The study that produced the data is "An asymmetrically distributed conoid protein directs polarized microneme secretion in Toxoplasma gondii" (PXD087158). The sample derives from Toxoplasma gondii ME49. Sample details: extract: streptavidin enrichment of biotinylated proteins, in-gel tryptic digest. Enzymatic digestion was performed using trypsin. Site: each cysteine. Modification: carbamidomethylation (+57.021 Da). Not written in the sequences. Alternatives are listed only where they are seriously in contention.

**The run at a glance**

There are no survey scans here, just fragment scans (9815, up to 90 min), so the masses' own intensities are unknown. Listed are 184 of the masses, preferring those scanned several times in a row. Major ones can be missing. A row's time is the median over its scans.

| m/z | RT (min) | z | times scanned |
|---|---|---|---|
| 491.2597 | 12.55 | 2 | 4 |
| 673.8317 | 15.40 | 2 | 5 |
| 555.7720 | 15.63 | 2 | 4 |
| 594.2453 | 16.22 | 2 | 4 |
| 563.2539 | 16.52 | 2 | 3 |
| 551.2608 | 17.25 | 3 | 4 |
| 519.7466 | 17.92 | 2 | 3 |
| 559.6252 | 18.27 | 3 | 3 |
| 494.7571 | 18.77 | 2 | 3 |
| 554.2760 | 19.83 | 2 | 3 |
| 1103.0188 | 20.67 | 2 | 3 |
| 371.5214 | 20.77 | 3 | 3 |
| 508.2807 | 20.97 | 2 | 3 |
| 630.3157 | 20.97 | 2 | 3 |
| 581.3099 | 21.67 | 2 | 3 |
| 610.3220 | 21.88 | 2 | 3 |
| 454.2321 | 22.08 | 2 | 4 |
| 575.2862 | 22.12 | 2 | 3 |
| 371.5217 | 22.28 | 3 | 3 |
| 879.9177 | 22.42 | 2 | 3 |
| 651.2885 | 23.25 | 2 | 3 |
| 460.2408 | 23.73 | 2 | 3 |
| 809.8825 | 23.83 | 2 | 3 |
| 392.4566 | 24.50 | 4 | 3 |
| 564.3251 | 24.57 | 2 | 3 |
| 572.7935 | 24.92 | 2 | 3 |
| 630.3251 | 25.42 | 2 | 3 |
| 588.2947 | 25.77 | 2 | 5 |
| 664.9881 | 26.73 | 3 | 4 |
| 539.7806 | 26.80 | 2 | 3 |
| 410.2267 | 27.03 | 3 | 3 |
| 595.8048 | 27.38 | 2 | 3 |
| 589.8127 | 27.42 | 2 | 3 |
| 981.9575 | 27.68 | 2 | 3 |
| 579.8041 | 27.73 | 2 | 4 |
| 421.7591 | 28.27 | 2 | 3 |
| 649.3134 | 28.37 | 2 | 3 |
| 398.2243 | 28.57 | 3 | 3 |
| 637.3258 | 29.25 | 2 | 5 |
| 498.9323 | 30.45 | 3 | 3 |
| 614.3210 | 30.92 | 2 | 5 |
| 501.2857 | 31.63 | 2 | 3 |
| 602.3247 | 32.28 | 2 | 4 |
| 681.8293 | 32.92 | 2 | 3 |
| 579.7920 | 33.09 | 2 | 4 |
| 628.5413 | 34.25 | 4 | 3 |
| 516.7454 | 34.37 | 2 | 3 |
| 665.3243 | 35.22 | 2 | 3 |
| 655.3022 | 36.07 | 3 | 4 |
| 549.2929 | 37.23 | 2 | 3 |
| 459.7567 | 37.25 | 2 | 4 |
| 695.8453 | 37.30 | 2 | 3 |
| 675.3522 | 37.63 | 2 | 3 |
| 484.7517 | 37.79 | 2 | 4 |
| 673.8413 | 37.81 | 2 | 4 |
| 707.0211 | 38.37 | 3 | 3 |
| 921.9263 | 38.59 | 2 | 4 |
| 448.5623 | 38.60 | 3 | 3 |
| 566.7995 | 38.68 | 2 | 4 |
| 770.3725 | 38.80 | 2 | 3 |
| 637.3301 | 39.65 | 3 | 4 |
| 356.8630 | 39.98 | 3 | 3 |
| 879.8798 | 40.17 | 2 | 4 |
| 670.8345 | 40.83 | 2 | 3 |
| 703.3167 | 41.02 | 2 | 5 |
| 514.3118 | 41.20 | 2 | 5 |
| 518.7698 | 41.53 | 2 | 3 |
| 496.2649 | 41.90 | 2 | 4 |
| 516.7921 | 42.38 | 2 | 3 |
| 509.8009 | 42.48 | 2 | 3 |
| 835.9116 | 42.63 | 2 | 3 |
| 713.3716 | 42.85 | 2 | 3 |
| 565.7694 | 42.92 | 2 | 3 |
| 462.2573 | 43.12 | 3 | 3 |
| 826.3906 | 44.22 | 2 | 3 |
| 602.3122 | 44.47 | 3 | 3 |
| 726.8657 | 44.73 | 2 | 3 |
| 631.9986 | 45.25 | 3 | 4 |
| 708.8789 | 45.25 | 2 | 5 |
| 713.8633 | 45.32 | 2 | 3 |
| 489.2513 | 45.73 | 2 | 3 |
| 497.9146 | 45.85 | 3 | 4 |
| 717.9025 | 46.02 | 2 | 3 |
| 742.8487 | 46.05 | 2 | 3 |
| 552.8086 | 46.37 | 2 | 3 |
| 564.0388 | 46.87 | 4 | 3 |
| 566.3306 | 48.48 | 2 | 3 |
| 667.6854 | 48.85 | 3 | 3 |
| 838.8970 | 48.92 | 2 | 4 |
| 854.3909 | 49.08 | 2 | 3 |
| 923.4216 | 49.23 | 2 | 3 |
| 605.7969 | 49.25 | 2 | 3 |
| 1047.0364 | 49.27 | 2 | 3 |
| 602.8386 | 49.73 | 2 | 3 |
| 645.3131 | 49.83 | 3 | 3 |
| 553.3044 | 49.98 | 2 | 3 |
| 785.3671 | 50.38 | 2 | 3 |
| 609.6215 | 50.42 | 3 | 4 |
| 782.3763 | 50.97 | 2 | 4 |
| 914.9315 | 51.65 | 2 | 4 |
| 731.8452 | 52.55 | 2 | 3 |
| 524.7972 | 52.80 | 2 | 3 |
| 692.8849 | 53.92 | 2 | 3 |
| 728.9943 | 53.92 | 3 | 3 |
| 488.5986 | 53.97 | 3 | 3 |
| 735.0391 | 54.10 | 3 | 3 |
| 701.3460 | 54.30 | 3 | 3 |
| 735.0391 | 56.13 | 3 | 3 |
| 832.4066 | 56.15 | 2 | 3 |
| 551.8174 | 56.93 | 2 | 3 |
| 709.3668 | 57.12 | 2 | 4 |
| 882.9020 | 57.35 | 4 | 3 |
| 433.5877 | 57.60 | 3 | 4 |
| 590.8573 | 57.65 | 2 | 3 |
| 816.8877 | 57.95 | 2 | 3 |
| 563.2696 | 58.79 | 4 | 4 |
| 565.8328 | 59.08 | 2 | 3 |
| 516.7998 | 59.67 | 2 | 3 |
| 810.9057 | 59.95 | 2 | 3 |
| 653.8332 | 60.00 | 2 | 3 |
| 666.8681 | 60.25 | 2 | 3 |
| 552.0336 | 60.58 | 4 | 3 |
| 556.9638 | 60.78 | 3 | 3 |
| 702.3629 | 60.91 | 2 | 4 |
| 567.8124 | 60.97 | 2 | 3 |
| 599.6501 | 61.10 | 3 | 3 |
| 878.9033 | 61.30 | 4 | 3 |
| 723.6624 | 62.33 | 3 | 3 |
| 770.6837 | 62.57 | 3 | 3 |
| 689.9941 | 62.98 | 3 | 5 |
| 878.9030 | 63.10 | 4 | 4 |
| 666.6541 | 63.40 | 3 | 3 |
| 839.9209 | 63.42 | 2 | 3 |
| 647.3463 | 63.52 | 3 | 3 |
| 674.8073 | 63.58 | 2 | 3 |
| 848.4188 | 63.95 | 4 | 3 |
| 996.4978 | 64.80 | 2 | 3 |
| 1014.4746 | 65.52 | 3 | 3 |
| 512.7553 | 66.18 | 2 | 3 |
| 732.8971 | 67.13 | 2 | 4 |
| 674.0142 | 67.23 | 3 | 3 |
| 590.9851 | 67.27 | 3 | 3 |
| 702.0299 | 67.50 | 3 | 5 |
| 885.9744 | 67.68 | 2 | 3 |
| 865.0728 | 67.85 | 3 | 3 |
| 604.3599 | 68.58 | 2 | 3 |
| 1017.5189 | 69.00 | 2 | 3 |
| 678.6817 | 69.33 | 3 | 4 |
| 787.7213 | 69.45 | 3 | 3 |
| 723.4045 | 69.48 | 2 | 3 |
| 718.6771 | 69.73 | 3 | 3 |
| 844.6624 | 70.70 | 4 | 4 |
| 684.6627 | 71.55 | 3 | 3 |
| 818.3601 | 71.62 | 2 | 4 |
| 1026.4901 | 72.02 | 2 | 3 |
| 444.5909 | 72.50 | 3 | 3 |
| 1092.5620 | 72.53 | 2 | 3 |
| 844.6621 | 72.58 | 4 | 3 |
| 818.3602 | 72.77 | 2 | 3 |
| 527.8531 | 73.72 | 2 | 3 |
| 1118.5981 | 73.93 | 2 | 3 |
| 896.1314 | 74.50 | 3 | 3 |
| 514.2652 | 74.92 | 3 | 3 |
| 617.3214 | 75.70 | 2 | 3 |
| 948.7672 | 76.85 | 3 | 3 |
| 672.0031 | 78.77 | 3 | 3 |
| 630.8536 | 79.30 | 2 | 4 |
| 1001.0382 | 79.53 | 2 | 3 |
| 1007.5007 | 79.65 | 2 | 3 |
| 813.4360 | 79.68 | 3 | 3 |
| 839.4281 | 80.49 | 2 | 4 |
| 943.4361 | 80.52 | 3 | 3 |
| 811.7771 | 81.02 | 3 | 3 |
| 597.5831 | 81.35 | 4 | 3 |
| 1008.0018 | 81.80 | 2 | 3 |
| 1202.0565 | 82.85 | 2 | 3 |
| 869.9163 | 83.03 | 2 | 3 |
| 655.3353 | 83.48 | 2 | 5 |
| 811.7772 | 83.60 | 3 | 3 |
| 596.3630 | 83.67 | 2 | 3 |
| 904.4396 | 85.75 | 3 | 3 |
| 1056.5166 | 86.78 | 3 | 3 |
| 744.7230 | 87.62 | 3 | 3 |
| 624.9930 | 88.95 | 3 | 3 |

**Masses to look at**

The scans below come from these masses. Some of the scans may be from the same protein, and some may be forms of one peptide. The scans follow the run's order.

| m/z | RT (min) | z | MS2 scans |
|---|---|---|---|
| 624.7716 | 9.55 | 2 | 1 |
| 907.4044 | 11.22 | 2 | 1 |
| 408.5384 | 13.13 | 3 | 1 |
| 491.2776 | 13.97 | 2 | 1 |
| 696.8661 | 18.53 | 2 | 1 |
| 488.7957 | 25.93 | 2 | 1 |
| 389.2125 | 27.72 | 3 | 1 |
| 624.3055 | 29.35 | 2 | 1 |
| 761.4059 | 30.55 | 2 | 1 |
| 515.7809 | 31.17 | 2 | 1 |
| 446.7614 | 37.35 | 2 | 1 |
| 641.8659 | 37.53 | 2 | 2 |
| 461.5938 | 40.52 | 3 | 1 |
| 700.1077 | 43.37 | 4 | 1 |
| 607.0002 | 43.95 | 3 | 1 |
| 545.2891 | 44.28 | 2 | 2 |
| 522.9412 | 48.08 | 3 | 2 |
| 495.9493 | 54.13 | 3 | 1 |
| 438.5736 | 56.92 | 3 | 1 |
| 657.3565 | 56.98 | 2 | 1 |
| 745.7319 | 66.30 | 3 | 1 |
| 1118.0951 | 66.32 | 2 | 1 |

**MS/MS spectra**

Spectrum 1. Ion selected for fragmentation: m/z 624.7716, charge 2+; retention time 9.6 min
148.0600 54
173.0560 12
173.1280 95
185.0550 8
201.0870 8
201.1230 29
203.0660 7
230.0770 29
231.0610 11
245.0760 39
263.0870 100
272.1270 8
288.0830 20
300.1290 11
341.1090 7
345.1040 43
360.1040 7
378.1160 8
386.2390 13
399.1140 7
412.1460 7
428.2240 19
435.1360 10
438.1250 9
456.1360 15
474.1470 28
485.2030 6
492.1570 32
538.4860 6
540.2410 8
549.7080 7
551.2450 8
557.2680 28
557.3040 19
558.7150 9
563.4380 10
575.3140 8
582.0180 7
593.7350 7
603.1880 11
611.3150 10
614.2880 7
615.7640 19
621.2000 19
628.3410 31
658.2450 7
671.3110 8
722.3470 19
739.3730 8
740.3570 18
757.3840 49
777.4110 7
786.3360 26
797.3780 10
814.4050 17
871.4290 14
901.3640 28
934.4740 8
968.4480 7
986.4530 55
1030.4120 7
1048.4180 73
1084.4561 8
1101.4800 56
Rank 1: SLKGGNAEGGDDE
Probability correct: 99%
Other possibilities: n/a
Source protein: Ribosomal protein RPS9 (TGRH88_062360, A0A7J6JUT1)
Annotation: 148.0600: y1, 173.0560: internal GD, 173.1280: a2, 201.0870: internal AE, 201.1230: b2, 203.0660: internal DD-CO, 230.0770: internal GGD, 231.0610: internal DD, 245.0760: y2-H2O, 263.0870: y2, 288.0830: internal GDD, 300.1290: internal GGNA, 345.1040: internal GGDD, 360.1040: y3-H2O, 378.1160: y3, 386.2390: b4, 435.1360: y4, 474.1470: y5-H2O, 492.1570: y5, 551.2450: b12^2+, 557.3040: b6, 603.1880: y6-H2O, 611.3150: b7-NH3, 615.7640: precursor-H2O^2+, 621.2000: y6, 628.3410: b7, 739.3730: b8-H2O, 740.3570: b8-NH3, 757.3840: b8, 797.3780: b9-NH3, 814.4050: b9, 871.4290: b10, 968.4480: b11-H2O, 986.4530: b11, 1030.4120: y11-H2O, 1048.4180: y11, 1084.4561: b12-NH3, 1101.4800: b12

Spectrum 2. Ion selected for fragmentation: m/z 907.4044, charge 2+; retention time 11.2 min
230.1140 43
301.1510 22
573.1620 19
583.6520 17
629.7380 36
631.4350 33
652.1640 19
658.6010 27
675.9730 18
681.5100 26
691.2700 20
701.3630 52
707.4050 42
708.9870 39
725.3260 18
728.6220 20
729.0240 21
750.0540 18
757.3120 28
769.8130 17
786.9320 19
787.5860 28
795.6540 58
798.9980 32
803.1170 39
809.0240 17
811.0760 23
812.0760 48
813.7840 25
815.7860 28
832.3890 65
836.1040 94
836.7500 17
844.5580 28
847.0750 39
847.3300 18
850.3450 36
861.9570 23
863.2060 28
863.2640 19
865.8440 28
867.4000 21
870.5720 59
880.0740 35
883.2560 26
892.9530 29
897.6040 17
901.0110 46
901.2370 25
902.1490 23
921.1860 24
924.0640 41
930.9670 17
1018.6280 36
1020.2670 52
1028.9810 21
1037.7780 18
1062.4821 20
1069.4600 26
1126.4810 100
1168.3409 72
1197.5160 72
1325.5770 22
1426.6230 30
Rank 1: TGAASTQAGSDAATM(+15.99)NSTR
Probability correct: 99%
Other possibilities: n/a
Source protein: Splicing factor U2AF family SnRNP auxilary factor large subunit, RRM domain-containing protein (TGME49_319850, A0A125YLN8)
Annotation: 230.1140: b3, 301.1510: b4, 725.3260: y6, 867.4000: y8, 1062.4821: y11-CH4SO, 1069.4600: y10, 1126.4810: y11, 1197.5160: y12, 1325.5770: y13, 1426.6230: y14

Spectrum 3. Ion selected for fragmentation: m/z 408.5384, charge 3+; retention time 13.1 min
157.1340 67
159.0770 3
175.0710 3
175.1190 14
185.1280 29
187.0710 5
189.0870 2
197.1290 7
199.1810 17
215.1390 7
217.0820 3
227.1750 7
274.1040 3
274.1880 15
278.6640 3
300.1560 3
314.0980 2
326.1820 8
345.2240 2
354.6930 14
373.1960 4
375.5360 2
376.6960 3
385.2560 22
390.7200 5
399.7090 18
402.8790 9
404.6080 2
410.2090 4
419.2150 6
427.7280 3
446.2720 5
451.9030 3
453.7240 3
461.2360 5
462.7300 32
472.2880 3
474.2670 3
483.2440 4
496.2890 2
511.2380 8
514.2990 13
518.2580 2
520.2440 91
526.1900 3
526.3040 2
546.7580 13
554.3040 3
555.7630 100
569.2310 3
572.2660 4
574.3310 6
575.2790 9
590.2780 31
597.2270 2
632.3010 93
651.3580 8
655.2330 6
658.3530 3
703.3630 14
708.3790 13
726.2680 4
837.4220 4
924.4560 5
Rank 1: LADSEGHEPIR
Probability correct: 99%
Other possibilities: n/a
Source protein: Splicing factor U2AF family SnRNP auxilary factor large subunit, RRM domain-containing protein (TGME49_319850, A0A125YLN8)
Annotation: 157.1340: a2, 159.0770: internal AD-CO, 175.1190: y1, 185.1280: b2, 187.0710: internal AD, 189.0870: internal SE-CO, 217.0820: internal SE, 274.1040: internal ADS, 300.1560: b3, 326.1820: y5^2+, 354.6930: y6^2+, 385.2560: y3, 410.2090: y7-H2O^2+, 419.2150: y7^2+, 453.7240: y8-H2O^2+, 462.7300: y8^2+, 496.2890: y4-H2O, 511.2380: y9-H2O^2+, 514.2990: y4, 520.2440: y9^2+, 546.7580: y10-H2O^2+, 555.7630: y10^2+, 651.3580: y5, 708.3790: y6, 837.4220: y7, 924.4560: y8

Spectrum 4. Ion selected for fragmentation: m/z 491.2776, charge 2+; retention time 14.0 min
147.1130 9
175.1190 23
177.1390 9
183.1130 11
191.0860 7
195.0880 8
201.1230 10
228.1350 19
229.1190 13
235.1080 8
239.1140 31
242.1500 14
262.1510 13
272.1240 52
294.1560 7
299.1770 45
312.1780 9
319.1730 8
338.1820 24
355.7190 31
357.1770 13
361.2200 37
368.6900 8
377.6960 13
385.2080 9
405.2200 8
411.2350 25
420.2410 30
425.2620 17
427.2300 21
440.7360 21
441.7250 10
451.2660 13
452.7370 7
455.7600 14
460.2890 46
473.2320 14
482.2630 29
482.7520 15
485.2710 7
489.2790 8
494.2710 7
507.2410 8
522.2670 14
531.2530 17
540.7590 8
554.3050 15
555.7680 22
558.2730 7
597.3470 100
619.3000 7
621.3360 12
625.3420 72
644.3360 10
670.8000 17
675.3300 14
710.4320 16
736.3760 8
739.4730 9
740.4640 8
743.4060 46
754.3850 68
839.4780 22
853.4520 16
Rank 1: AAELHVVSR
Probability correct: 99%
Other possibilities: n/a
Source protein: carbonic anhydrase (TGRH88_070310, A0A7J6K464)
Annotation: 175.1190: y1, 262.1510: y2, 272.1240: b3, 299.1770: y5^2+, 355.7190: y6^2+, 361.2200: y3, 385.2080: b4, 411.2350: y7-H2O^2+, 420.2410: y7^2+, 455.7600: y8^2+, 460.2890: y4, 494.2710: a5, 522.2670: b5, 597.3470: y5, 621.3360: b6, 710.4320: y6, 839.4780: y7

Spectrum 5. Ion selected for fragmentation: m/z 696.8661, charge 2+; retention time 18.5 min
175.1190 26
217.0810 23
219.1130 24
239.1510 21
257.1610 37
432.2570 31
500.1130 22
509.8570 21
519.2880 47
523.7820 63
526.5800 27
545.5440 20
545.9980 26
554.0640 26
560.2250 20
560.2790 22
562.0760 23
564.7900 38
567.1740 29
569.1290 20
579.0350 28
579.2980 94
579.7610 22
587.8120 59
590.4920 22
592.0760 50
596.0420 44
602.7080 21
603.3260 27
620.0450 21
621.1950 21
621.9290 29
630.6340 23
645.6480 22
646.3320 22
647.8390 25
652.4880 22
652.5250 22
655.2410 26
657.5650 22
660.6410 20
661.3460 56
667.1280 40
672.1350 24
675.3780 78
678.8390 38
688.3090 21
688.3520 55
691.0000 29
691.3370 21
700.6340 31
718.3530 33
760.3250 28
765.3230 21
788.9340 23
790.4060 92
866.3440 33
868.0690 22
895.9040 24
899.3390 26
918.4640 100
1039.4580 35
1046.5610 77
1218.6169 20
Rank 1: AFQKQDGVSSLGR
Probability correct: 99%
Other possibilities: n/a
Source protein: Small ribosomal subunit protein uS17 (RPS11, A0A125YQR6)
Annotation: 175.1190: y1, 219.1130: b2, 257.1610: internal QK, 432.2570: y4, 519.2880: y5, 523.7820: y10^2+, 579.2980: y11-NH3^2+, 587.8120: y11^2+, 603.3260: b5, 661.3460: y12^2+, 675.3780: y7, 688.3520: precursor-NH3^2+, 718.3530: b6, 790.4060: y8, 918.4640: y9, 1046.5610: y10, 1218.6169: b12

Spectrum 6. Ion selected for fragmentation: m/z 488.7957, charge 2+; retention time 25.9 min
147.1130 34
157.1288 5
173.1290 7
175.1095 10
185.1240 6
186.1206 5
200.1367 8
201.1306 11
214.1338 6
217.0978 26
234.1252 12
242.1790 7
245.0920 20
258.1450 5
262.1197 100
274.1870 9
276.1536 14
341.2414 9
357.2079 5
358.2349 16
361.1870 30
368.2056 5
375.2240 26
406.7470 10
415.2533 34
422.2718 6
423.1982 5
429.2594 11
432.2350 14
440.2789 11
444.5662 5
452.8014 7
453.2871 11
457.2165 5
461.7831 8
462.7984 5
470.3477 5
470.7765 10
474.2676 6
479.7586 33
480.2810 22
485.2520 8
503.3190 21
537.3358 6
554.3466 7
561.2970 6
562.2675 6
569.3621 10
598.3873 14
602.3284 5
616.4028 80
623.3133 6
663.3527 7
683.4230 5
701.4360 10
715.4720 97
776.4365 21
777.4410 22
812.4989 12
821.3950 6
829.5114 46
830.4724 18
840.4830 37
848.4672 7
Rank 1: FNVLKVEK
Probability correct: 99%
Other possibilities: n/a
Source protein: Small ribosomal subunit protein uS17 (RPS11, A0A125YQR6)
Annotation: 147.1130: y1, 234.1252: a2, 245.0920: b2-NH3, 258.1450: y2-H2O, 262.1197: b2, 276.1536: y2, 357.2079: y3-H2O, 358.2349: y6^2+, 361.1870: b3, 375.2240: y3, 406.7470: y7-NH3^2+, 415.2533: y7^2+, 474.2676: b4, 480.2810: precursor-NH3^2+, 503.3190: y4, 598.3873: y5-H2O, 616.4028: y5, 683.4230: b6-H2O, 701.4360: b6, 715.4720: y6, 812.4989: y7-NH3, 829.5114: y7, 830.4724: b7

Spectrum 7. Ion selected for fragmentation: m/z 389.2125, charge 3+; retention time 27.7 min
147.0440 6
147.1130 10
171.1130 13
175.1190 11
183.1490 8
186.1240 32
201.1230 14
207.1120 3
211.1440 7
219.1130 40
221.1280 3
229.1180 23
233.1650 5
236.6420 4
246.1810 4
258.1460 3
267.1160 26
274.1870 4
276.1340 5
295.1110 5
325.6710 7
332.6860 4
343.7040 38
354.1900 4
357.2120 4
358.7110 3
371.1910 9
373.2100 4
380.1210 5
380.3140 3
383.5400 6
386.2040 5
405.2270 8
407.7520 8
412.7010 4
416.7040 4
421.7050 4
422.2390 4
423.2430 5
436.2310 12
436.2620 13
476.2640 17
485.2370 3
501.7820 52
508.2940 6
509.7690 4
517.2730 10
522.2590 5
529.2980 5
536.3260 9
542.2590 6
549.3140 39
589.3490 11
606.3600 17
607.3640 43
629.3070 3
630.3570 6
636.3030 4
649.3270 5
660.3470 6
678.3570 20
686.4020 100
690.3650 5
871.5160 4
Rank 1: YMGKPLAMVR
Probability correct: 99%
Other possibilities: n/a
Source protein: Splicing factor U2AF family SnRNP auxilary factor large subunit, RRM domain-containing protein (TGME49_319850, A0A125YLN8)
Annotation: 175.1190: y1, 183.1490: internal PL-CO, 186.1240: internal GK, 211.1440: internal PL, 267.1160: a2, 274.1870: y2, 295.1110: b2, 343.7040: y6^2+, 383.5400: precursor-NH3^3+, 405.2270: y3, 407.7520: y7^2+, 436.2620: y8^2+, 476.2640: y4, 501.7820: y9^2+, 589.3490: y5, 686.4020: y6, 690.3650: b6, 871.5160: y8

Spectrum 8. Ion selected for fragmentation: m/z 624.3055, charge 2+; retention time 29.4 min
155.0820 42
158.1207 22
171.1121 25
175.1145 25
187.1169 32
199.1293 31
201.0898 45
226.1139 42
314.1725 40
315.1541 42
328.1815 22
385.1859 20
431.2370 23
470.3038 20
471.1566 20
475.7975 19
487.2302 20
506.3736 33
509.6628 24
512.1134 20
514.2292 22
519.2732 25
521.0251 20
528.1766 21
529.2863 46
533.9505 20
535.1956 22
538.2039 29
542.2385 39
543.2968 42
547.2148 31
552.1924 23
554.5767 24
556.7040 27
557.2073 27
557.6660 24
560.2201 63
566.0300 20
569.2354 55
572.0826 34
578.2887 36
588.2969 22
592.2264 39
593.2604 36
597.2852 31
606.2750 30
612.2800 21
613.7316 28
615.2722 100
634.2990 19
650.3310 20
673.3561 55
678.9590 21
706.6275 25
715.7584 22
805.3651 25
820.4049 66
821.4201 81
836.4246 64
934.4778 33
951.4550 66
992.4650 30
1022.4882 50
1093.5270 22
Rank 1: GPAADYLEAGQR
Probability correct: 99%
Other possibilities: n/a
Source protein: Integral membrane bound transporter domain-containing protein (TGME49_284780, S8F828)
Annotation: 155.0820: b2, 328.1815: y6-H2O^2+, 431.2370: y4, 673.3561: y6, 836.4246: y7, 951.4550: y8, 1022.4882: y9, 1093.5270: y10

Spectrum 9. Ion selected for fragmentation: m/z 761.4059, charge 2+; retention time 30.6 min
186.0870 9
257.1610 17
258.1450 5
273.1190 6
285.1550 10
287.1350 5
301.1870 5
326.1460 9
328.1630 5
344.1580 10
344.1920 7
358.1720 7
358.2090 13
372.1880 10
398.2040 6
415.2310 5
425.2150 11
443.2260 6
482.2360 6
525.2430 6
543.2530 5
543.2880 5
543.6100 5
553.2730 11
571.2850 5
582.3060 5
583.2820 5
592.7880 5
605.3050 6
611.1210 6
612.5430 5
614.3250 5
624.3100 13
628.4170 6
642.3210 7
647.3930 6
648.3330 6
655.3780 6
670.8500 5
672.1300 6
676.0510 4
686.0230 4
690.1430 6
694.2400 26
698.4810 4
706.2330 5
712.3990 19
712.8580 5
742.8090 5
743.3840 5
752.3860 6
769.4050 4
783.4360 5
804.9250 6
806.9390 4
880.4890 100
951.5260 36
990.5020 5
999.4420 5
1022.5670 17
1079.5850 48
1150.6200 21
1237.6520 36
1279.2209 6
Rank 1: GAGVSAGAAPAGPSLGPGK
Probability correct: 99%
Other possibilities: n/a
Source protein: CW-type Zinc Finger protein (TGME49_232370, A0A125YTJ6)
Annotation: 186.0870: b3, 257.1610: a4, 258.1450: internal VSA, 285.1550: b4, 287.1350: internal SAGA, 301.1870: y3, 344.1920: a5, 358.2090: y4, 372.1880: b5, 415.2310: a6, 425.2150: b6-H2O, 443.2260: b6, 482.2360: b7-H2O, 543.2880: a8, 553.2730: b8-H2O, 571.2850: b8, 614.3250: a9, 624.3100: b9-H2O, 642.3210: b9, 655.3780: y7, 712.3990: y8, 783.4360: y9, 880.4890: y10, 951.5260: y11, 1022.5670: y12, 1079.5850: y13, 1150.6200: y14, 1237.6520: y15

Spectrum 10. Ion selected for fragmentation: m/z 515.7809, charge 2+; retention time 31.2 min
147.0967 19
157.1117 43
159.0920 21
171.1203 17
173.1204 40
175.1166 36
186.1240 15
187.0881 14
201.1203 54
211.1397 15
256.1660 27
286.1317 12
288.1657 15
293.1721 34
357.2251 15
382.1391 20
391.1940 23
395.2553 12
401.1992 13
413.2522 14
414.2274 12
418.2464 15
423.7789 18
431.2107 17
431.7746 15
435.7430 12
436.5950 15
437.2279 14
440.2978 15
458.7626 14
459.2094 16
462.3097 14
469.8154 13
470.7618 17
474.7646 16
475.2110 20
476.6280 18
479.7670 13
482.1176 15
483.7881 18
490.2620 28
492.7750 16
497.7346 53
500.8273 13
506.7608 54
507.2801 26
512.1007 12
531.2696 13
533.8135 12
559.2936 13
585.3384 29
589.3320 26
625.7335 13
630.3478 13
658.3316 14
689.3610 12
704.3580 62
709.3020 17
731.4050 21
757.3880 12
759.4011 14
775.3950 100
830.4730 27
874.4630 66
Rank 1: GVVADVVSER
Probability correct: 99%
Other possibilities: n/a
Source protein: Lsm12, putative (TGME49_232720, A0A125YLI2)
Annotation: 175.1166: y1, 256.1660: b3, 391.1940: y3, 490.2620: y4, 589.3320: y5, 704.3580: y6, 757.3880: y7-H2O, 775.3950: y7, 874.4630: y8

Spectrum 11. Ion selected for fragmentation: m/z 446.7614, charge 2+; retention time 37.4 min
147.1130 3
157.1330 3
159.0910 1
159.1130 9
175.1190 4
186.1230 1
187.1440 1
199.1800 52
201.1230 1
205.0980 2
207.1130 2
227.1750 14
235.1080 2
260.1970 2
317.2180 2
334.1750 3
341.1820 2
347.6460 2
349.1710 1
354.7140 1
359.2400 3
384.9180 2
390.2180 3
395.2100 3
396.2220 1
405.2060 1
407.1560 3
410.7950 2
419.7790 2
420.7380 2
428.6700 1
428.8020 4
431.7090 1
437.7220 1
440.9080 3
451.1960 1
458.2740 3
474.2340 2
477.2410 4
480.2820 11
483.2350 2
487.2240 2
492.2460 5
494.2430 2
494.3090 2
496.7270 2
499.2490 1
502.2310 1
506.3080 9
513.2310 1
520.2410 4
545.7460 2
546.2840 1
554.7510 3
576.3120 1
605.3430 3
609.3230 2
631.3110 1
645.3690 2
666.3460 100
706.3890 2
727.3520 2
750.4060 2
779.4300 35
Rank 1: LLGEYGLK
Probability correct: 99%
Other possibilities: n/a
Source protein: Ribosomal protein RPS9 (TGRH88_062360, A0A7J6JUT1)
Annotation: 147.1130: y1, 199.1800: a2, 227.1750: b2, 260.1970: y2, 317.2180: y3, 334.1750: internal YGL, 390.2180: y7^2+, 407.1560: internal GEYG, 480.2820: y4, 609.3230: y5, 666.3460: y6, 779.4300: y7

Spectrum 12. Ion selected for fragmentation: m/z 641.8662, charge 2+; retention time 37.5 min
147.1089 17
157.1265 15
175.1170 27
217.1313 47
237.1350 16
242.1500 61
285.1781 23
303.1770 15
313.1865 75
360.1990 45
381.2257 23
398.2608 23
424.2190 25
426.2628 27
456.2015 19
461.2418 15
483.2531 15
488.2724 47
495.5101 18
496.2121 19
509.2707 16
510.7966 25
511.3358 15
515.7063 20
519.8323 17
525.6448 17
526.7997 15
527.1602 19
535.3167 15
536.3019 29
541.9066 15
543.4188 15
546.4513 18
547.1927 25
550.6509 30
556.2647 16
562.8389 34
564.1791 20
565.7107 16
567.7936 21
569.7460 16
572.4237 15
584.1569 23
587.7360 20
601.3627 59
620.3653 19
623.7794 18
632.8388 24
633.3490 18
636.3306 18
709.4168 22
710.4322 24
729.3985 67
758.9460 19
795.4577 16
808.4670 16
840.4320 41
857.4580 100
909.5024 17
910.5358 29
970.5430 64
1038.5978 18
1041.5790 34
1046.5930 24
Rank 1: AGLALQQLQGQR
Probability correct: 99%
Other possibilities: n/a
Source protein: CW-type Zinc Finger protein (TGME49_232370, A0A125YTJ6)
Annotation: 175.1170: y1, 242.1500: b3, 303.1770: y2, 313.1865: b4, 360.1990: y3, 633.3490: precursor-NH3^2+, 729.3985: y6, 840.4320: y7-NH3, 857.4580: y7, 970.5430: y8, 1041.5790: y9

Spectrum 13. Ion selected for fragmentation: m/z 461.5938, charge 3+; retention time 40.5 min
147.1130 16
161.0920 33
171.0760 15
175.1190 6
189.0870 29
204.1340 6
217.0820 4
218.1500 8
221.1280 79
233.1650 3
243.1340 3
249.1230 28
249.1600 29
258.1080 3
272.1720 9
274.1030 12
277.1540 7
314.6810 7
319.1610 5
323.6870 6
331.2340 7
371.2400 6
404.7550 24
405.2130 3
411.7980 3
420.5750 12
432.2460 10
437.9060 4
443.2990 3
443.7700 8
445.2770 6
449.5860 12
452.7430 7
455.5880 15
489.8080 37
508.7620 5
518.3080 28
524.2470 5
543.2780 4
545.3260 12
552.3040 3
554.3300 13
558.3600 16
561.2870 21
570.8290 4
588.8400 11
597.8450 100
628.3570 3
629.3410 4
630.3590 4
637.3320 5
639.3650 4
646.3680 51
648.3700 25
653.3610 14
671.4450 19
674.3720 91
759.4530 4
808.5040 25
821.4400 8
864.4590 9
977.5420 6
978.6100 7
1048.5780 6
Rank 1: STSEGIHLINLAK
Probability correct: 99%
Other possibilities: n/a
Source protein: Small ribosomal subunit protein uS2 (Q8MPF7)
Annotation: 147.1130: y1, 161.0920: a2, 171.0760: b2-H2O, 189.0870: b2, 217.0820: internal SE, 218.1500: y2, 258.1080: b3-H2O, 274.1030: internal SEG, 331.2340: y3, 404.7550: y7^2+, 445.2770: y4, 455.5880: precursor-H2O^3+, 489.8080: y9^2+, 545.3260: y10-H2O^2+, 554.3300: y10^2+, 558.3600: y5, 588.8400: y11-H2O^2+, 597.8450: y11^2+, 639.3650: y12-H2O^2+, 648.3700: y12^2+, 671.4450: y6, 808.5040: y7, 978.6100: y9

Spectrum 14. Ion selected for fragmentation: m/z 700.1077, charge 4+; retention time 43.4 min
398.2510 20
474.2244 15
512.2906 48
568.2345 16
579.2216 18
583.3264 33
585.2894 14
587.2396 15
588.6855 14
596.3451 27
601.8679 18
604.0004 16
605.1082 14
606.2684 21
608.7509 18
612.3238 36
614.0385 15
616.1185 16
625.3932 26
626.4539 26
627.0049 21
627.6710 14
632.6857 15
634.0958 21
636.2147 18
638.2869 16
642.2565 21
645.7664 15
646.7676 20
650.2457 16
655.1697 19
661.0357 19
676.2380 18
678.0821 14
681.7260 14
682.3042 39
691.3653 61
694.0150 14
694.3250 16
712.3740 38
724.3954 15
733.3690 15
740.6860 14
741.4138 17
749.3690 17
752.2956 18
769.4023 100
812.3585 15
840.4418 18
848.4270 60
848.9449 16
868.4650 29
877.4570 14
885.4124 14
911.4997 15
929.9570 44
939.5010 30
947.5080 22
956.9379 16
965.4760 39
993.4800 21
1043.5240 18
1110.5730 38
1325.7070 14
Rank 1: RLQNAEGVAYNQETIYVVHHGAGATV
Probability correct: 90%
Other possibilities: n/a
Source protein: carbonic anhydrase (TGRH88_070310, A0A7J6K464)
Annotation: 398.2510: b3, 512.2906: b4, 583.3264: b5, 612.3238: y12^2+, 712.3740: b6, 749.3690: y8, 769.4023: b7, 848.4270: y9, 868.4650: b8, 911.4997: a9, 929.9570: y17^2+, 939.5010: b9, 947.5080: y10, 965.4760: y18^2+, 1043.5240: y20^2+, 1110.5730: y11

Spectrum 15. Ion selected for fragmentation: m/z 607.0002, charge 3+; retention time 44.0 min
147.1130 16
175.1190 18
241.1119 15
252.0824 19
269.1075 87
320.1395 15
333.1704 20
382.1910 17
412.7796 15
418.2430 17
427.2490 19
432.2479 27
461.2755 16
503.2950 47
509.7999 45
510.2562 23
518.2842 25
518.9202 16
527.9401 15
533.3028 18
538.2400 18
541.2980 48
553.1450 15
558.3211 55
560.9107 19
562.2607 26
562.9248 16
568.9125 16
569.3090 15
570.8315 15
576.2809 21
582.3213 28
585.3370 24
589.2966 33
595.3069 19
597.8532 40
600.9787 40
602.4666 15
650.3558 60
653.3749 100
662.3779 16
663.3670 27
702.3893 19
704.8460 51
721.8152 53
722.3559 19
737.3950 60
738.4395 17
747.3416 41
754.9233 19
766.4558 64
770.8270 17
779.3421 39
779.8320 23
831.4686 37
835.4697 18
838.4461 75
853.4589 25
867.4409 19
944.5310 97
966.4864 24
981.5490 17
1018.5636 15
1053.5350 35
Rank 1: SRLPGAALSQTSFAVASR
Probability correct: 99%
Other possibilities: n/a
Source protein: CW-type Zinc Finger protein (TGME49_232370, A0A125YTJ6)
Annotation: 175.1190: y1, 418.2430: b9-H2O^2+, 427.2490: b9^2+, 503.2950: y5, 650.3558: y6, 653.3749: b7, 737.3950: y7, 766.4558: b8, 838.4461: y8, 981.5490: b10, 1053.5350: y10

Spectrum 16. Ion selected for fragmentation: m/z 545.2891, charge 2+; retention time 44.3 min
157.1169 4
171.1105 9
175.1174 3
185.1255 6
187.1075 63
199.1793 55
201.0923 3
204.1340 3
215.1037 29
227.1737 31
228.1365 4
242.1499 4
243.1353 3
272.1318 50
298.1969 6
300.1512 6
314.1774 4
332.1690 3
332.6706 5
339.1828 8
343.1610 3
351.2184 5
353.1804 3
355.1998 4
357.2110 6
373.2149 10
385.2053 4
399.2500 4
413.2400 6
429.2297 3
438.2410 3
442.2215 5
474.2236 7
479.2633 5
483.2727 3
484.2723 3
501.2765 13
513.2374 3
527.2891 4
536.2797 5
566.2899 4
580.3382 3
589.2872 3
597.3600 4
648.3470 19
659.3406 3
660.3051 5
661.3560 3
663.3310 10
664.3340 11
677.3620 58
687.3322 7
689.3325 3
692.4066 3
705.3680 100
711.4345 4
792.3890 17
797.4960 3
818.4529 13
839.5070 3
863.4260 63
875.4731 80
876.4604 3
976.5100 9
Rank 1: DVGLGFQTPR
Probability correct: 99%
Other possibilities: n/a
Source protein: Small ribosomal subunit protein uS17 (RPS11, A0A125YQR6)
Annotation: 175.1174: y1, 187.1075: a2, 215.1037: b2, 357.2110: a4, 373.2149: y3, 385.2053: b4, 429.2297: y8-H2O^2+, 438.2410: y8^2+, 442.2215: b5, 479.2633: y9-NH3^2+, 483.2727: y4-H2O, 501.2765: y4, 536.2797: precursor-H2O^2+, 589.2872: b6, 648.3470: y5, 705.3680: y6, 818.4529: y7, 875.4731: y8

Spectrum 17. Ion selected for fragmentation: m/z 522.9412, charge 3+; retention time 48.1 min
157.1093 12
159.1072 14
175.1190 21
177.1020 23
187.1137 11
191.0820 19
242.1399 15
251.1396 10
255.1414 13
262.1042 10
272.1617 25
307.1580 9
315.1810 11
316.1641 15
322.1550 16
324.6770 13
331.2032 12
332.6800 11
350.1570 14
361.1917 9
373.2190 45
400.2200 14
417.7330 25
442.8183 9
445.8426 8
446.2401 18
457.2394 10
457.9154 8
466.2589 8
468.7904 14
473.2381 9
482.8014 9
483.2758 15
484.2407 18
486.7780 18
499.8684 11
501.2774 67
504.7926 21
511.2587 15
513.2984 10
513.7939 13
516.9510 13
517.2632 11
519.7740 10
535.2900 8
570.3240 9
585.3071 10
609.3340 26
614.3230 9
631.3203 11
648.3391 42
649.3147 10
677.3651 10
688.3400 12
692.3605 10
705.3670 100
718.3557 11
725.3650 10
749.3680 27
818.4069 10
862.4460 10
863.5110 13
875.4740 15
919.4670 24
Compared with scan 16, this peptide measures about 477.24 Da heavier. Recurring here: scan 16's y1, y3, y4, y6 and y8. Moved by the same mass: scan 16's b4 to 862.4460 (b7 here), b5 to 919.4670 (b8 here).
Rank 1: YWKDVGLGFQTPR
Probability correct: 99%
Other possibilities: n/a
Source protein: Small ribosomal subunit protein uS17 (RPS11, A0A125YQR6)
Annotation: 157.1093: y1-H2O, 175.1190: y1, 187.1137: y3^2+, 242.1399: y4-H2O^2+, 251.1396: y4^2+, 315.1810: internal WK, 316.1641: y5-NH3^2+, 322.1550: a2, 324.6770: y5^2+, 373.2190: y3, 400.2200: internal KDVG, 446.2401: internal LGFQ, 501.2774: y4, 517.2632: precursor-NH3^3+, 609.3340: y11^2+, 631.3203: y5-NH3, 688.3400: y6-NH3, 705.3670: y6, 749.3680: b6, 862.4460: b7, 875.4740: y8, 919.4670: b8

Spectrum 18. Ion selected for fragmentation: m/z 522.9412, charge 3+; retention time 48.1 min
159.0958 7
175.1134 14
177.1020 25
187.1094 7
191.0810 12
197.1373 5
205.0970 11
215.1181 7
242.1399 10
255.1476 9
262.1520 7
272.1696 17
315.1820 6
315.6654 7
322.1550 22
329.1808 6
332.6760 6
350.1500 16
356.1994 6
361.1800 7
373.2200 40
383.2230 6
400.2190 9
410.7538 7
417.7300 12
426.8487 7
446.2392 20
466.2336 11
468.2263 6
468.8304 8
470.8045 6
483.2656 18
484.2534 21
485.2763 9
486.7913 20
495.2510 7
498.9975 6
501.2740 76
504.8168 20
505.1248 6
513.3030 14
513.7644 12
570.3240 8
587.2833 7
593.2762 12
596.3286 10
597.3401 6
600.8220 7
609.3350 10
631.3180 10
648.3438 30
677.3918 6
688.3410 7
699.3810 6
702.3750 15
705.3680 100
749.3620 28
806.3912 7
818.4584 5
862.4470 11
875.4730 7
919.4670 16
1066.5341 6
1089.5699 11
The same precursor as scan 17 and at about the same time. Shared peaks include that scan's b6, b7, b8, y3, y4, y6, y8 and y11^2+.
Rank 1: YWKDVGLGFQTPR
Probability correct: 99%
Other possibilities: n/a
Source protein: Small ribosomal subunit protein uS17 (RPS11, A0A125YQR6)
Annotation: 177.1020: internal GF-CO, 205.0970: internal GF, 242.1399: y4-H2O^2+, 255.1476: y2-NH3, 272.1696: y2, 315.1820: internal WK, 322.1550: a2, 350.1500: b2, 373.2200: y3, 400.2190: internal KDVG, 446.2392: internal LGFQ, 483.2656: y4-H2O, 484.2534: y4-NH3, 501.2740: y4, 593.2762: b4, 600.8220: y11-NH3^2+, 609.3350: y11^2+, 631.3180: y5-NH3, 648.3438: y5, 688.3410: y6-NH3, 702.3750: y12^2+, 705.3680: y6, 749.3620: b6, 818.4584: y7, 862.4470: b7, 875.4730: y8, 919.4670: b8, 1066.5341: b9, 1089.5699: y10

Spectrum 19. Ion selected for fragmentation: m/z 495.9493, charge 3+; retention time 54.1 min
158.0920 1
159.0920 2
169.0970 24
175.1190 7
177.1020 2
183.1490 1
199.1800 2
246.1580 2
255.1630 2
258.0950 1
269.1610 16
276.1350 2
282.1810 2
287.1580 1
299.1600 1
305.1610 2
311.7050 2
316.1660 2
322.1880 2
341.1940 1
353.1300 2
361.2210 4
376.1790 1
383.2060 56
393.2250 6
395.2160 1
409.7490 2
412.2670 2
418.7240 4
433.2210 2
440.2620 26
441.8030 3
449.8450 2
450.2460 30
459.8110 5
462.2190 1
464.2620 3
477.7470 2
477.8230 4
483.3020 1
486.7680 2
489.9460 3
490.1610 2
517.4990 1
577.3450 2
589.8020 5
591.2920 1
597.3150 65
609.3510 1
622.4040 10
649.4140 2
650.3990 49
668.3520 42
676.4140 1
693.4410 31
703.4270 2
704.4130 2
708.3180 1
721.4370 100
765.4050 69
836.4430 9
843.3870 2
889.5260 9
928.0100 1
Rank 1: RPSVPLAPAFGAFR
Probability correct: 99%
Other possibilities: n/a
Source protein: carbonic anhydrase (TGRH88_070310, A0A7J6K464)
Annotation: 158.0920: y1-NH3, 169.0970: internal AP, 175.1190: y1, 269.1610: b5^2+, 276.1350: internal AFG, 282.1810: internal PLA, 299.1600: y5^2+, 305.1610: y2-NH3, 316.1660: internal PAF, 322.1880: y2, 341.1940: b3, 361.2210: b7^2+, 383.2060: y7^2+, 393.2250: y3, 409.7490: b8^2+, 412.2670: a4, 418.7240: y8^2+, 433.2210: y4-NH3, 440.2620: b4, 450.2460: y4, 489.9460: precursor-H2O^3+, 591.2920: internal PAFGAF, 597.3150: y5, 622.4040: a6, 650.3990: b6, 668.3520: y6, 693.4410: a7, 703.4270: b7-H2O, 704.4130: b7-NH3, 721.4370: b7, 765.4050: y7, 836.4430: y8, 889.5260: b9

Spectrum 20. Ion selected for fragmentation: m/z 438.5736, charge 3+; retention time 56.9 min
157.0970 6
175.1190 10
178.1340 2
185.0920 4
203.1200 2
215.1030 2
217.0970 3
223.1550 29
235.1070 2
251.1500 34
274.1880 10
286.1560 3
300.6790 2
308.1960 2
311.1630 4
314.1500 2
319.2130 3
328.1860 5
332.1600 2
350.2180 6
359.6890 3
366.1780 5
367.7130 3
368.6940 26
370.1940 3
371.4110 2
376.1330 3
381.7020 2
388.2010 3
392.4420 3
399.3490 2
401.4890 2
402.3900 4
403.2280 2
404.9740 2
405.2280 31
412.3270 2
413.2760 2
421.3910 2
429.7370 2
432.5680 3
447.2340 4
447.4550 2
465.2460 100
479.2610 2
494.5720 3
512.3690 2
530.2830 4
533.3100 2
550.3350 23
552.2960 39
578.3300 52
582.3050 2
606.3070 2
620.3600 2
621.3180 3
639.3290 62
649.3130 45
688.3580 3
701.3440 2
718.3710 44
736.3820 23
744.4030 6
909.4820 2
Rank 1: HIVDIPSFMVR
Probability correct: 99%
Other possibilities: n/a
Source protein: Ribosomal protein RPS9 (TGRH88_062360, A0A7J6JUT1)
Annotation: 157.0970: internal PS-CO, 175.1190: y1, 185.0920: internal PS, 203.1200: y3^2+, 215.1030: internal VD, 217.0970: internal SF-H2O, 223.1550: a2, 235.1070: internal SF, 251.1500: b2, 274.1880: y2, 311.1630: y5-H2O^2+, 314.1500: internal PSF-H2O, 328.1860: internal IVD, 332.1600: internal PSF, 350.2180: b3, 359.6890: y6-H2O^2+, 368.6940: y6^2+, 388.2010: y3-NH3, 405.2280: y3, 432.5680: precursor-H2O^3+, 447.2340: b4-H2O, 465.2460: b4, 550.3350: a5, 552.2960: y4, 578.3300: b5, 621.3180: y5-H2O, 639.3290: y5, 718.3710: y6-H2O, 736.3820: y6, 744.4030: b7-H2O, 909.4820: b8

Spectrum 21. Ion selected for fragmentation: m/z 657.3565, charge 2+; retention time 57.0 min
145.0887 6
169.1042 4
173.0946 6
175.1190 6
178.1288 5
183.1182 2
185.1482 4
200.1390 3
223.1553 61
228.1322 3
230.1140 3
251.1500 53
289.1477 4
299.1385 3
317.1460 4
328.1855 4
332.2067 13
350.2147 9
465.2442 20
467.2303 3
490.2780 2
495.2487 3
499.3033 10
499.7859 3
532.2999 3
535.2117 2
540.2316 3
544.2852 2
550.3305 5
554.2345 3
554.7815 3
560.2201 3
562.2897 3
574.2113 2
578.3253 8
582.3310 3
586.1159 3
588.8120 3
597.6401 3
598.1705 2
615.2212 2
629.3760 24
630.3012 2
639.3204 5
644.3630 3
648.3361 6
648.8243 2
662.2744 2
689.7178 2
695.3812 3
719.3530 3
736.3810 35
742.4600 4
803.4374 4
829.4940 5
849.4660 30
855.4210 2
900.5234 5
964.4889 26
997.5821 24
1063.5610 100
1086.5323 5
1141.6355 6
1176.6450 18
Same neutral mass as scan 20, in a different charge state and at about the same time. Recurring here: scan 20's b2, b3, b4, b5, y1, y5 and y6.
Rank 1: HIVDIPSFMVR
Probability correct: 99%
Other possibilities: n/a
Source protein: Ribosomal protein RPS9 (TGRH88_062360, A0A7J6JUT1)
Annotation: 175.1190: y1, 223.1553: a2, 251.1500: b2, 328.1855: internal IVD, 332.2067: b3-H2O, 350.2147: b3, 465.2442: b4, 550.3305: a5, 578.3253: b5, 639.3204: y5, 719.3530: y6-NH3, 736.3810: y6, 849.4660: y7, 964.4889: y8, 1063.5610: y9, 1176.6450: y10

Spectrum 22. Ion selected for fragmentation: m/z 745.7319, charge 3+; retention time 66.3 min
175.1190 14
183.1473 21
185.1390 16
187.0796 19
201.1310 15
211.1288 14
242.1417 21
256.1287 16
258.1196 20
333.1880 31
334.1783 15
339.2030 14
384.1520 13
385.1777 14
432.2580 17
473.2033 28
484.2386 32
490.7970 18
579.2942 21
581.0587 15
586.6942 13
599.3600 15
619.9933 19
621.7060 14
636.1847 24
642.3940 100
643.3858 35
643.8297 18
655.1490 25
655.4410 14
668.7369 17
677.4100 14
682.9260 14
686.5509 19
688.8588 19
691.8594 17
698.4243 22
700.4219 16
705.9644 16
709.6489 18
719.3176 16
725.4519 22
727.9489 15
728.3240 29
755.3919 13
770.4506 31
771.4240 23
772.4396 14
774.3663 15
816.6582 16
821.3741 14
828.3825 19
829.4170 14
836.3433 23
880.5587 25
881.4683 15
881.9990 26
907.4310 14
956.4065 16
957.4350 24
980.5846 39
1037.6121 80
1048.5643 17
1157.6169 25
Rank 1: ADASGAPSAVELQGPLQPLVGTR selected as M+1
Probability correct: 90%
Other possibilities: n/a
Source protein: carbonic anhydrase (TGRH88_070310, A0A7J6K464)
Annotation: 175.1190: y1, 256.1287: internal APS, 333.1880: y3, 339.2030: internal PLQ, 384.1520: b5-H2O, 432.2580: y4, 473.2033: b6, 484.2386: internal PSAVE, 490.7970: y9^2+, 642.3940: y6, 728.3240: b9, 770.4506: y7, 980.5846: y9, 1037.6121: y10

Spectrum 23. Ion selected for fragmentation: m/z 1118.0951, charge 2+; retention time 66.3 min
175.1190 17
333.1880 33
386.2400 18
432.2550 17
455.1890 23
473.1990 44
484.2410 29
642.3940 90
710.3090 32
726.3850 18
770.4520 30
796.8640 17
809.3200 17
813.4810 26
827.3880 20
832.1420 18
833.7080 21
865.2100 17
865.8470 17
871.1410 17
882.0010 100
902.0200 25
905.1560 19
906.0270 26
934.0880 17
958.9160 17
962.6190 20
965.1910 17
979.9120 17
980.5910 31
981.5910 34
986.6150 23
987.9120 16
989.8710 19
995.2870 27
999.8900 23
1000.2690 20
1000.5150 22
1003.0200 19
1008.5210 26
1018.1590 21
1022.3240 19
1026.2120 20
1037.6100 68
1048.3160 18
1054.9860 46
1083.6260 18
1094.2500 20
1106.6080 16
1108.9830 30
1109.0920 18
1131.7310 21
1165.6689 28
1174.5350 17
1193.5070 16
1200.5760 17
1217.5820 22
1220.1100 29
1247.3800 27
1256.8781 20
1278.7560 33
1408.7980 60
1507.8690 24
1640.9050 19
Rank 1: ADASGAPSAVELQGPLQPLVGTR selected as M+1
Probability correct: 99%
Other possibilities: n/a
Source protein: carbonic anhydrase (TGRH88_070310, A0A7J6K464)
Annotation: 175.1190: y1, 333.1880: y3, 432.2550: y4, 455.1890: b6-H2O, 473.1990: b6, 484.2410: internal PSAVE, 642.3940: y6, 710.3090: b9-H2O, 770.4520: y7, 827.3880: b10, 980.5910: y9, 981.5910: y9 iso1, 1037.6100: y10, 1165.6689: y11, 1278.7560: y12

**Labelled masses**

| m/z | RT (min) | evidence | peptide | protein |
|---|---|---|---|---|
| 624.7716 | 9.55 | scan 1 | SLKGGNAEGGDDE | Ribosomal protein RPS9 (A0A7J6JUT1) |
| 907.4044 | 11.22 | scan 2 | TGAASTQAGSDAATM(+15.99)NSTR | Splicing factor U2AF family SnRNP auxilary factor large subunit, RRM domain-containing protein (A0A125YLN8) |
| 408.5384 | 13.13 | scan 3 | LADSEGHEPIR | Splicing factor U2AF family SnRNP auxilary factor large subunit, RRM domain-containing protein (A0A125YLN8) |
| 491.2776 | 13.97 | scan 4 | AAELHVVSR | carbonic anhydrase (A0A7J6K464) |
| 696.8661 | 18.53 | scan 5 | AFQKQDGVSSLGR | RPS11 |
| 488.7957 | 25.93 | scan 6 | FNVLKVEK | RPS11 |
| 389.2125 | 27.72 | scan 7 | YMGKPLAMVR | Splicing factor U2AF family SnRNP auxilary factor large subunit, RRM domain-containing protein (A0A125YLN8) |
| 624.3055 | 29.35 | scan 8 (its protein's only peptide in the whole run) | GPAADYLEAGQR | Integral membrane bound transporter domain-containing protein (S8F828) (rests on one peptide) |
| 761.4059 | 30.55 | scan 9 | GAGVSAGAAPAGPSLGPGK | CW-type Zinc Finger protein (A0A125YTJ6) |
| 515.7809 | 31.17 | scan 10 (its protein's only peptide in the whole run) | GVVADVVSER | Lsm12, putative (A0A125YLI2) (rests on one peptide) |
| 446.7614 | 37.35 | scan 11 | LLGEYGLK | Ribosomal protein RPS9 (A0A7J6JUT1) |
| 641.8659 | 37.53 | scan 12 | AGLALQQLQGQR | CW-type Zinc Finger protein (A0A125YTJ6) |
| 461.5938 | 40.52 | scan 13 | STSEGIHLINLAK | Small ribosomal subunit protein uS2 (Q8MPF7) |
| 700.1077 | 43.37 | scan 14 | RLQNAEGVAYNQETIYVVHHGAGATV | carbonic anhydrase (A0A7J6K464) |
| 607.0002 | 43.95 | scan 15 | SRLPGAALSQTSFAVASR | CW-type Zinc Finger protein (A0A125YTJ6) |
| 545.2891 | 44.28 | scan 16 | DVGLGFQTPR | RPS11 |
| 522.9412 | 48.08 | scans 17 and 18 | YWKDVGLGFQTPR | RPS11 |
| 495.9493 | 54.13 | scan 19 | RPSVPLAPAFGAFR | carbonic anhydrase (A0A7J6K464) |
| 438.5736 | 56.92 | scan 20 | HIVDIPSFMVR | Ribosomal protein RPS9 (A0A7J6JUT1) |
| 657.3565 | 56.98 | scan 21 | HIVDIPSFMVR | Ribosomal protein RPS9 (A0A7J6JUT1) |
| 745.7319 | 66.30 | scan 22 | ADASGAPSAVELQGPLQPLVGTR selected as M+1 | carbonic anhydrase (A0A7J6K464) |
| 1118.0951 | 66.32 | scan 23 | ADASGAPSAVELQGPLQPLVGTR selected as M+1 | carbonic anhydrase (A0A7J6K464) |

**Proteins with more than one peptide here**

- Scans 1, 11, 20 and 21: 3 peptides of Ribosomal protein RPS9 (TGRH88_062360, A0A7J6JUT1). These scans cover residues 30-37, 139-149 and 176-188 of its 188 residues.
- Scans 2, 3 and 7: 3 peptides of Splicing factor U2AF family SnRNP auxilary factor large subunit, RRM domain-containing protein (TGME49_319850, A0A125YLN8). These scans cover residues 224-234, 246-264 and 471-480 of its 495 residues.
- Scans 4, 14, 19, 22 and 23: 4 peptides of carbonic anhydrase (TGRH88_070310, A0A7J6K464). These scans cover residues 91-113, 248-261, 288-296 and 489-514 of its 514 residues.
- Scans 5, 6, 16, 17 and 18: 4 peptides of Small ribosomal subunit protein uS17 (RPS11, A0A125YQR6). These scans cover residues 11-23, 36-48 and 140-147 of its 161 residues.
- Scans 9, 12 and 15: 3 peptides of CW-type Zinc Finger protein (TGME49_232370, A0A125YTJ6). These scans cover residues 202-220, 339-350 and 524-541 of its 1156 residues.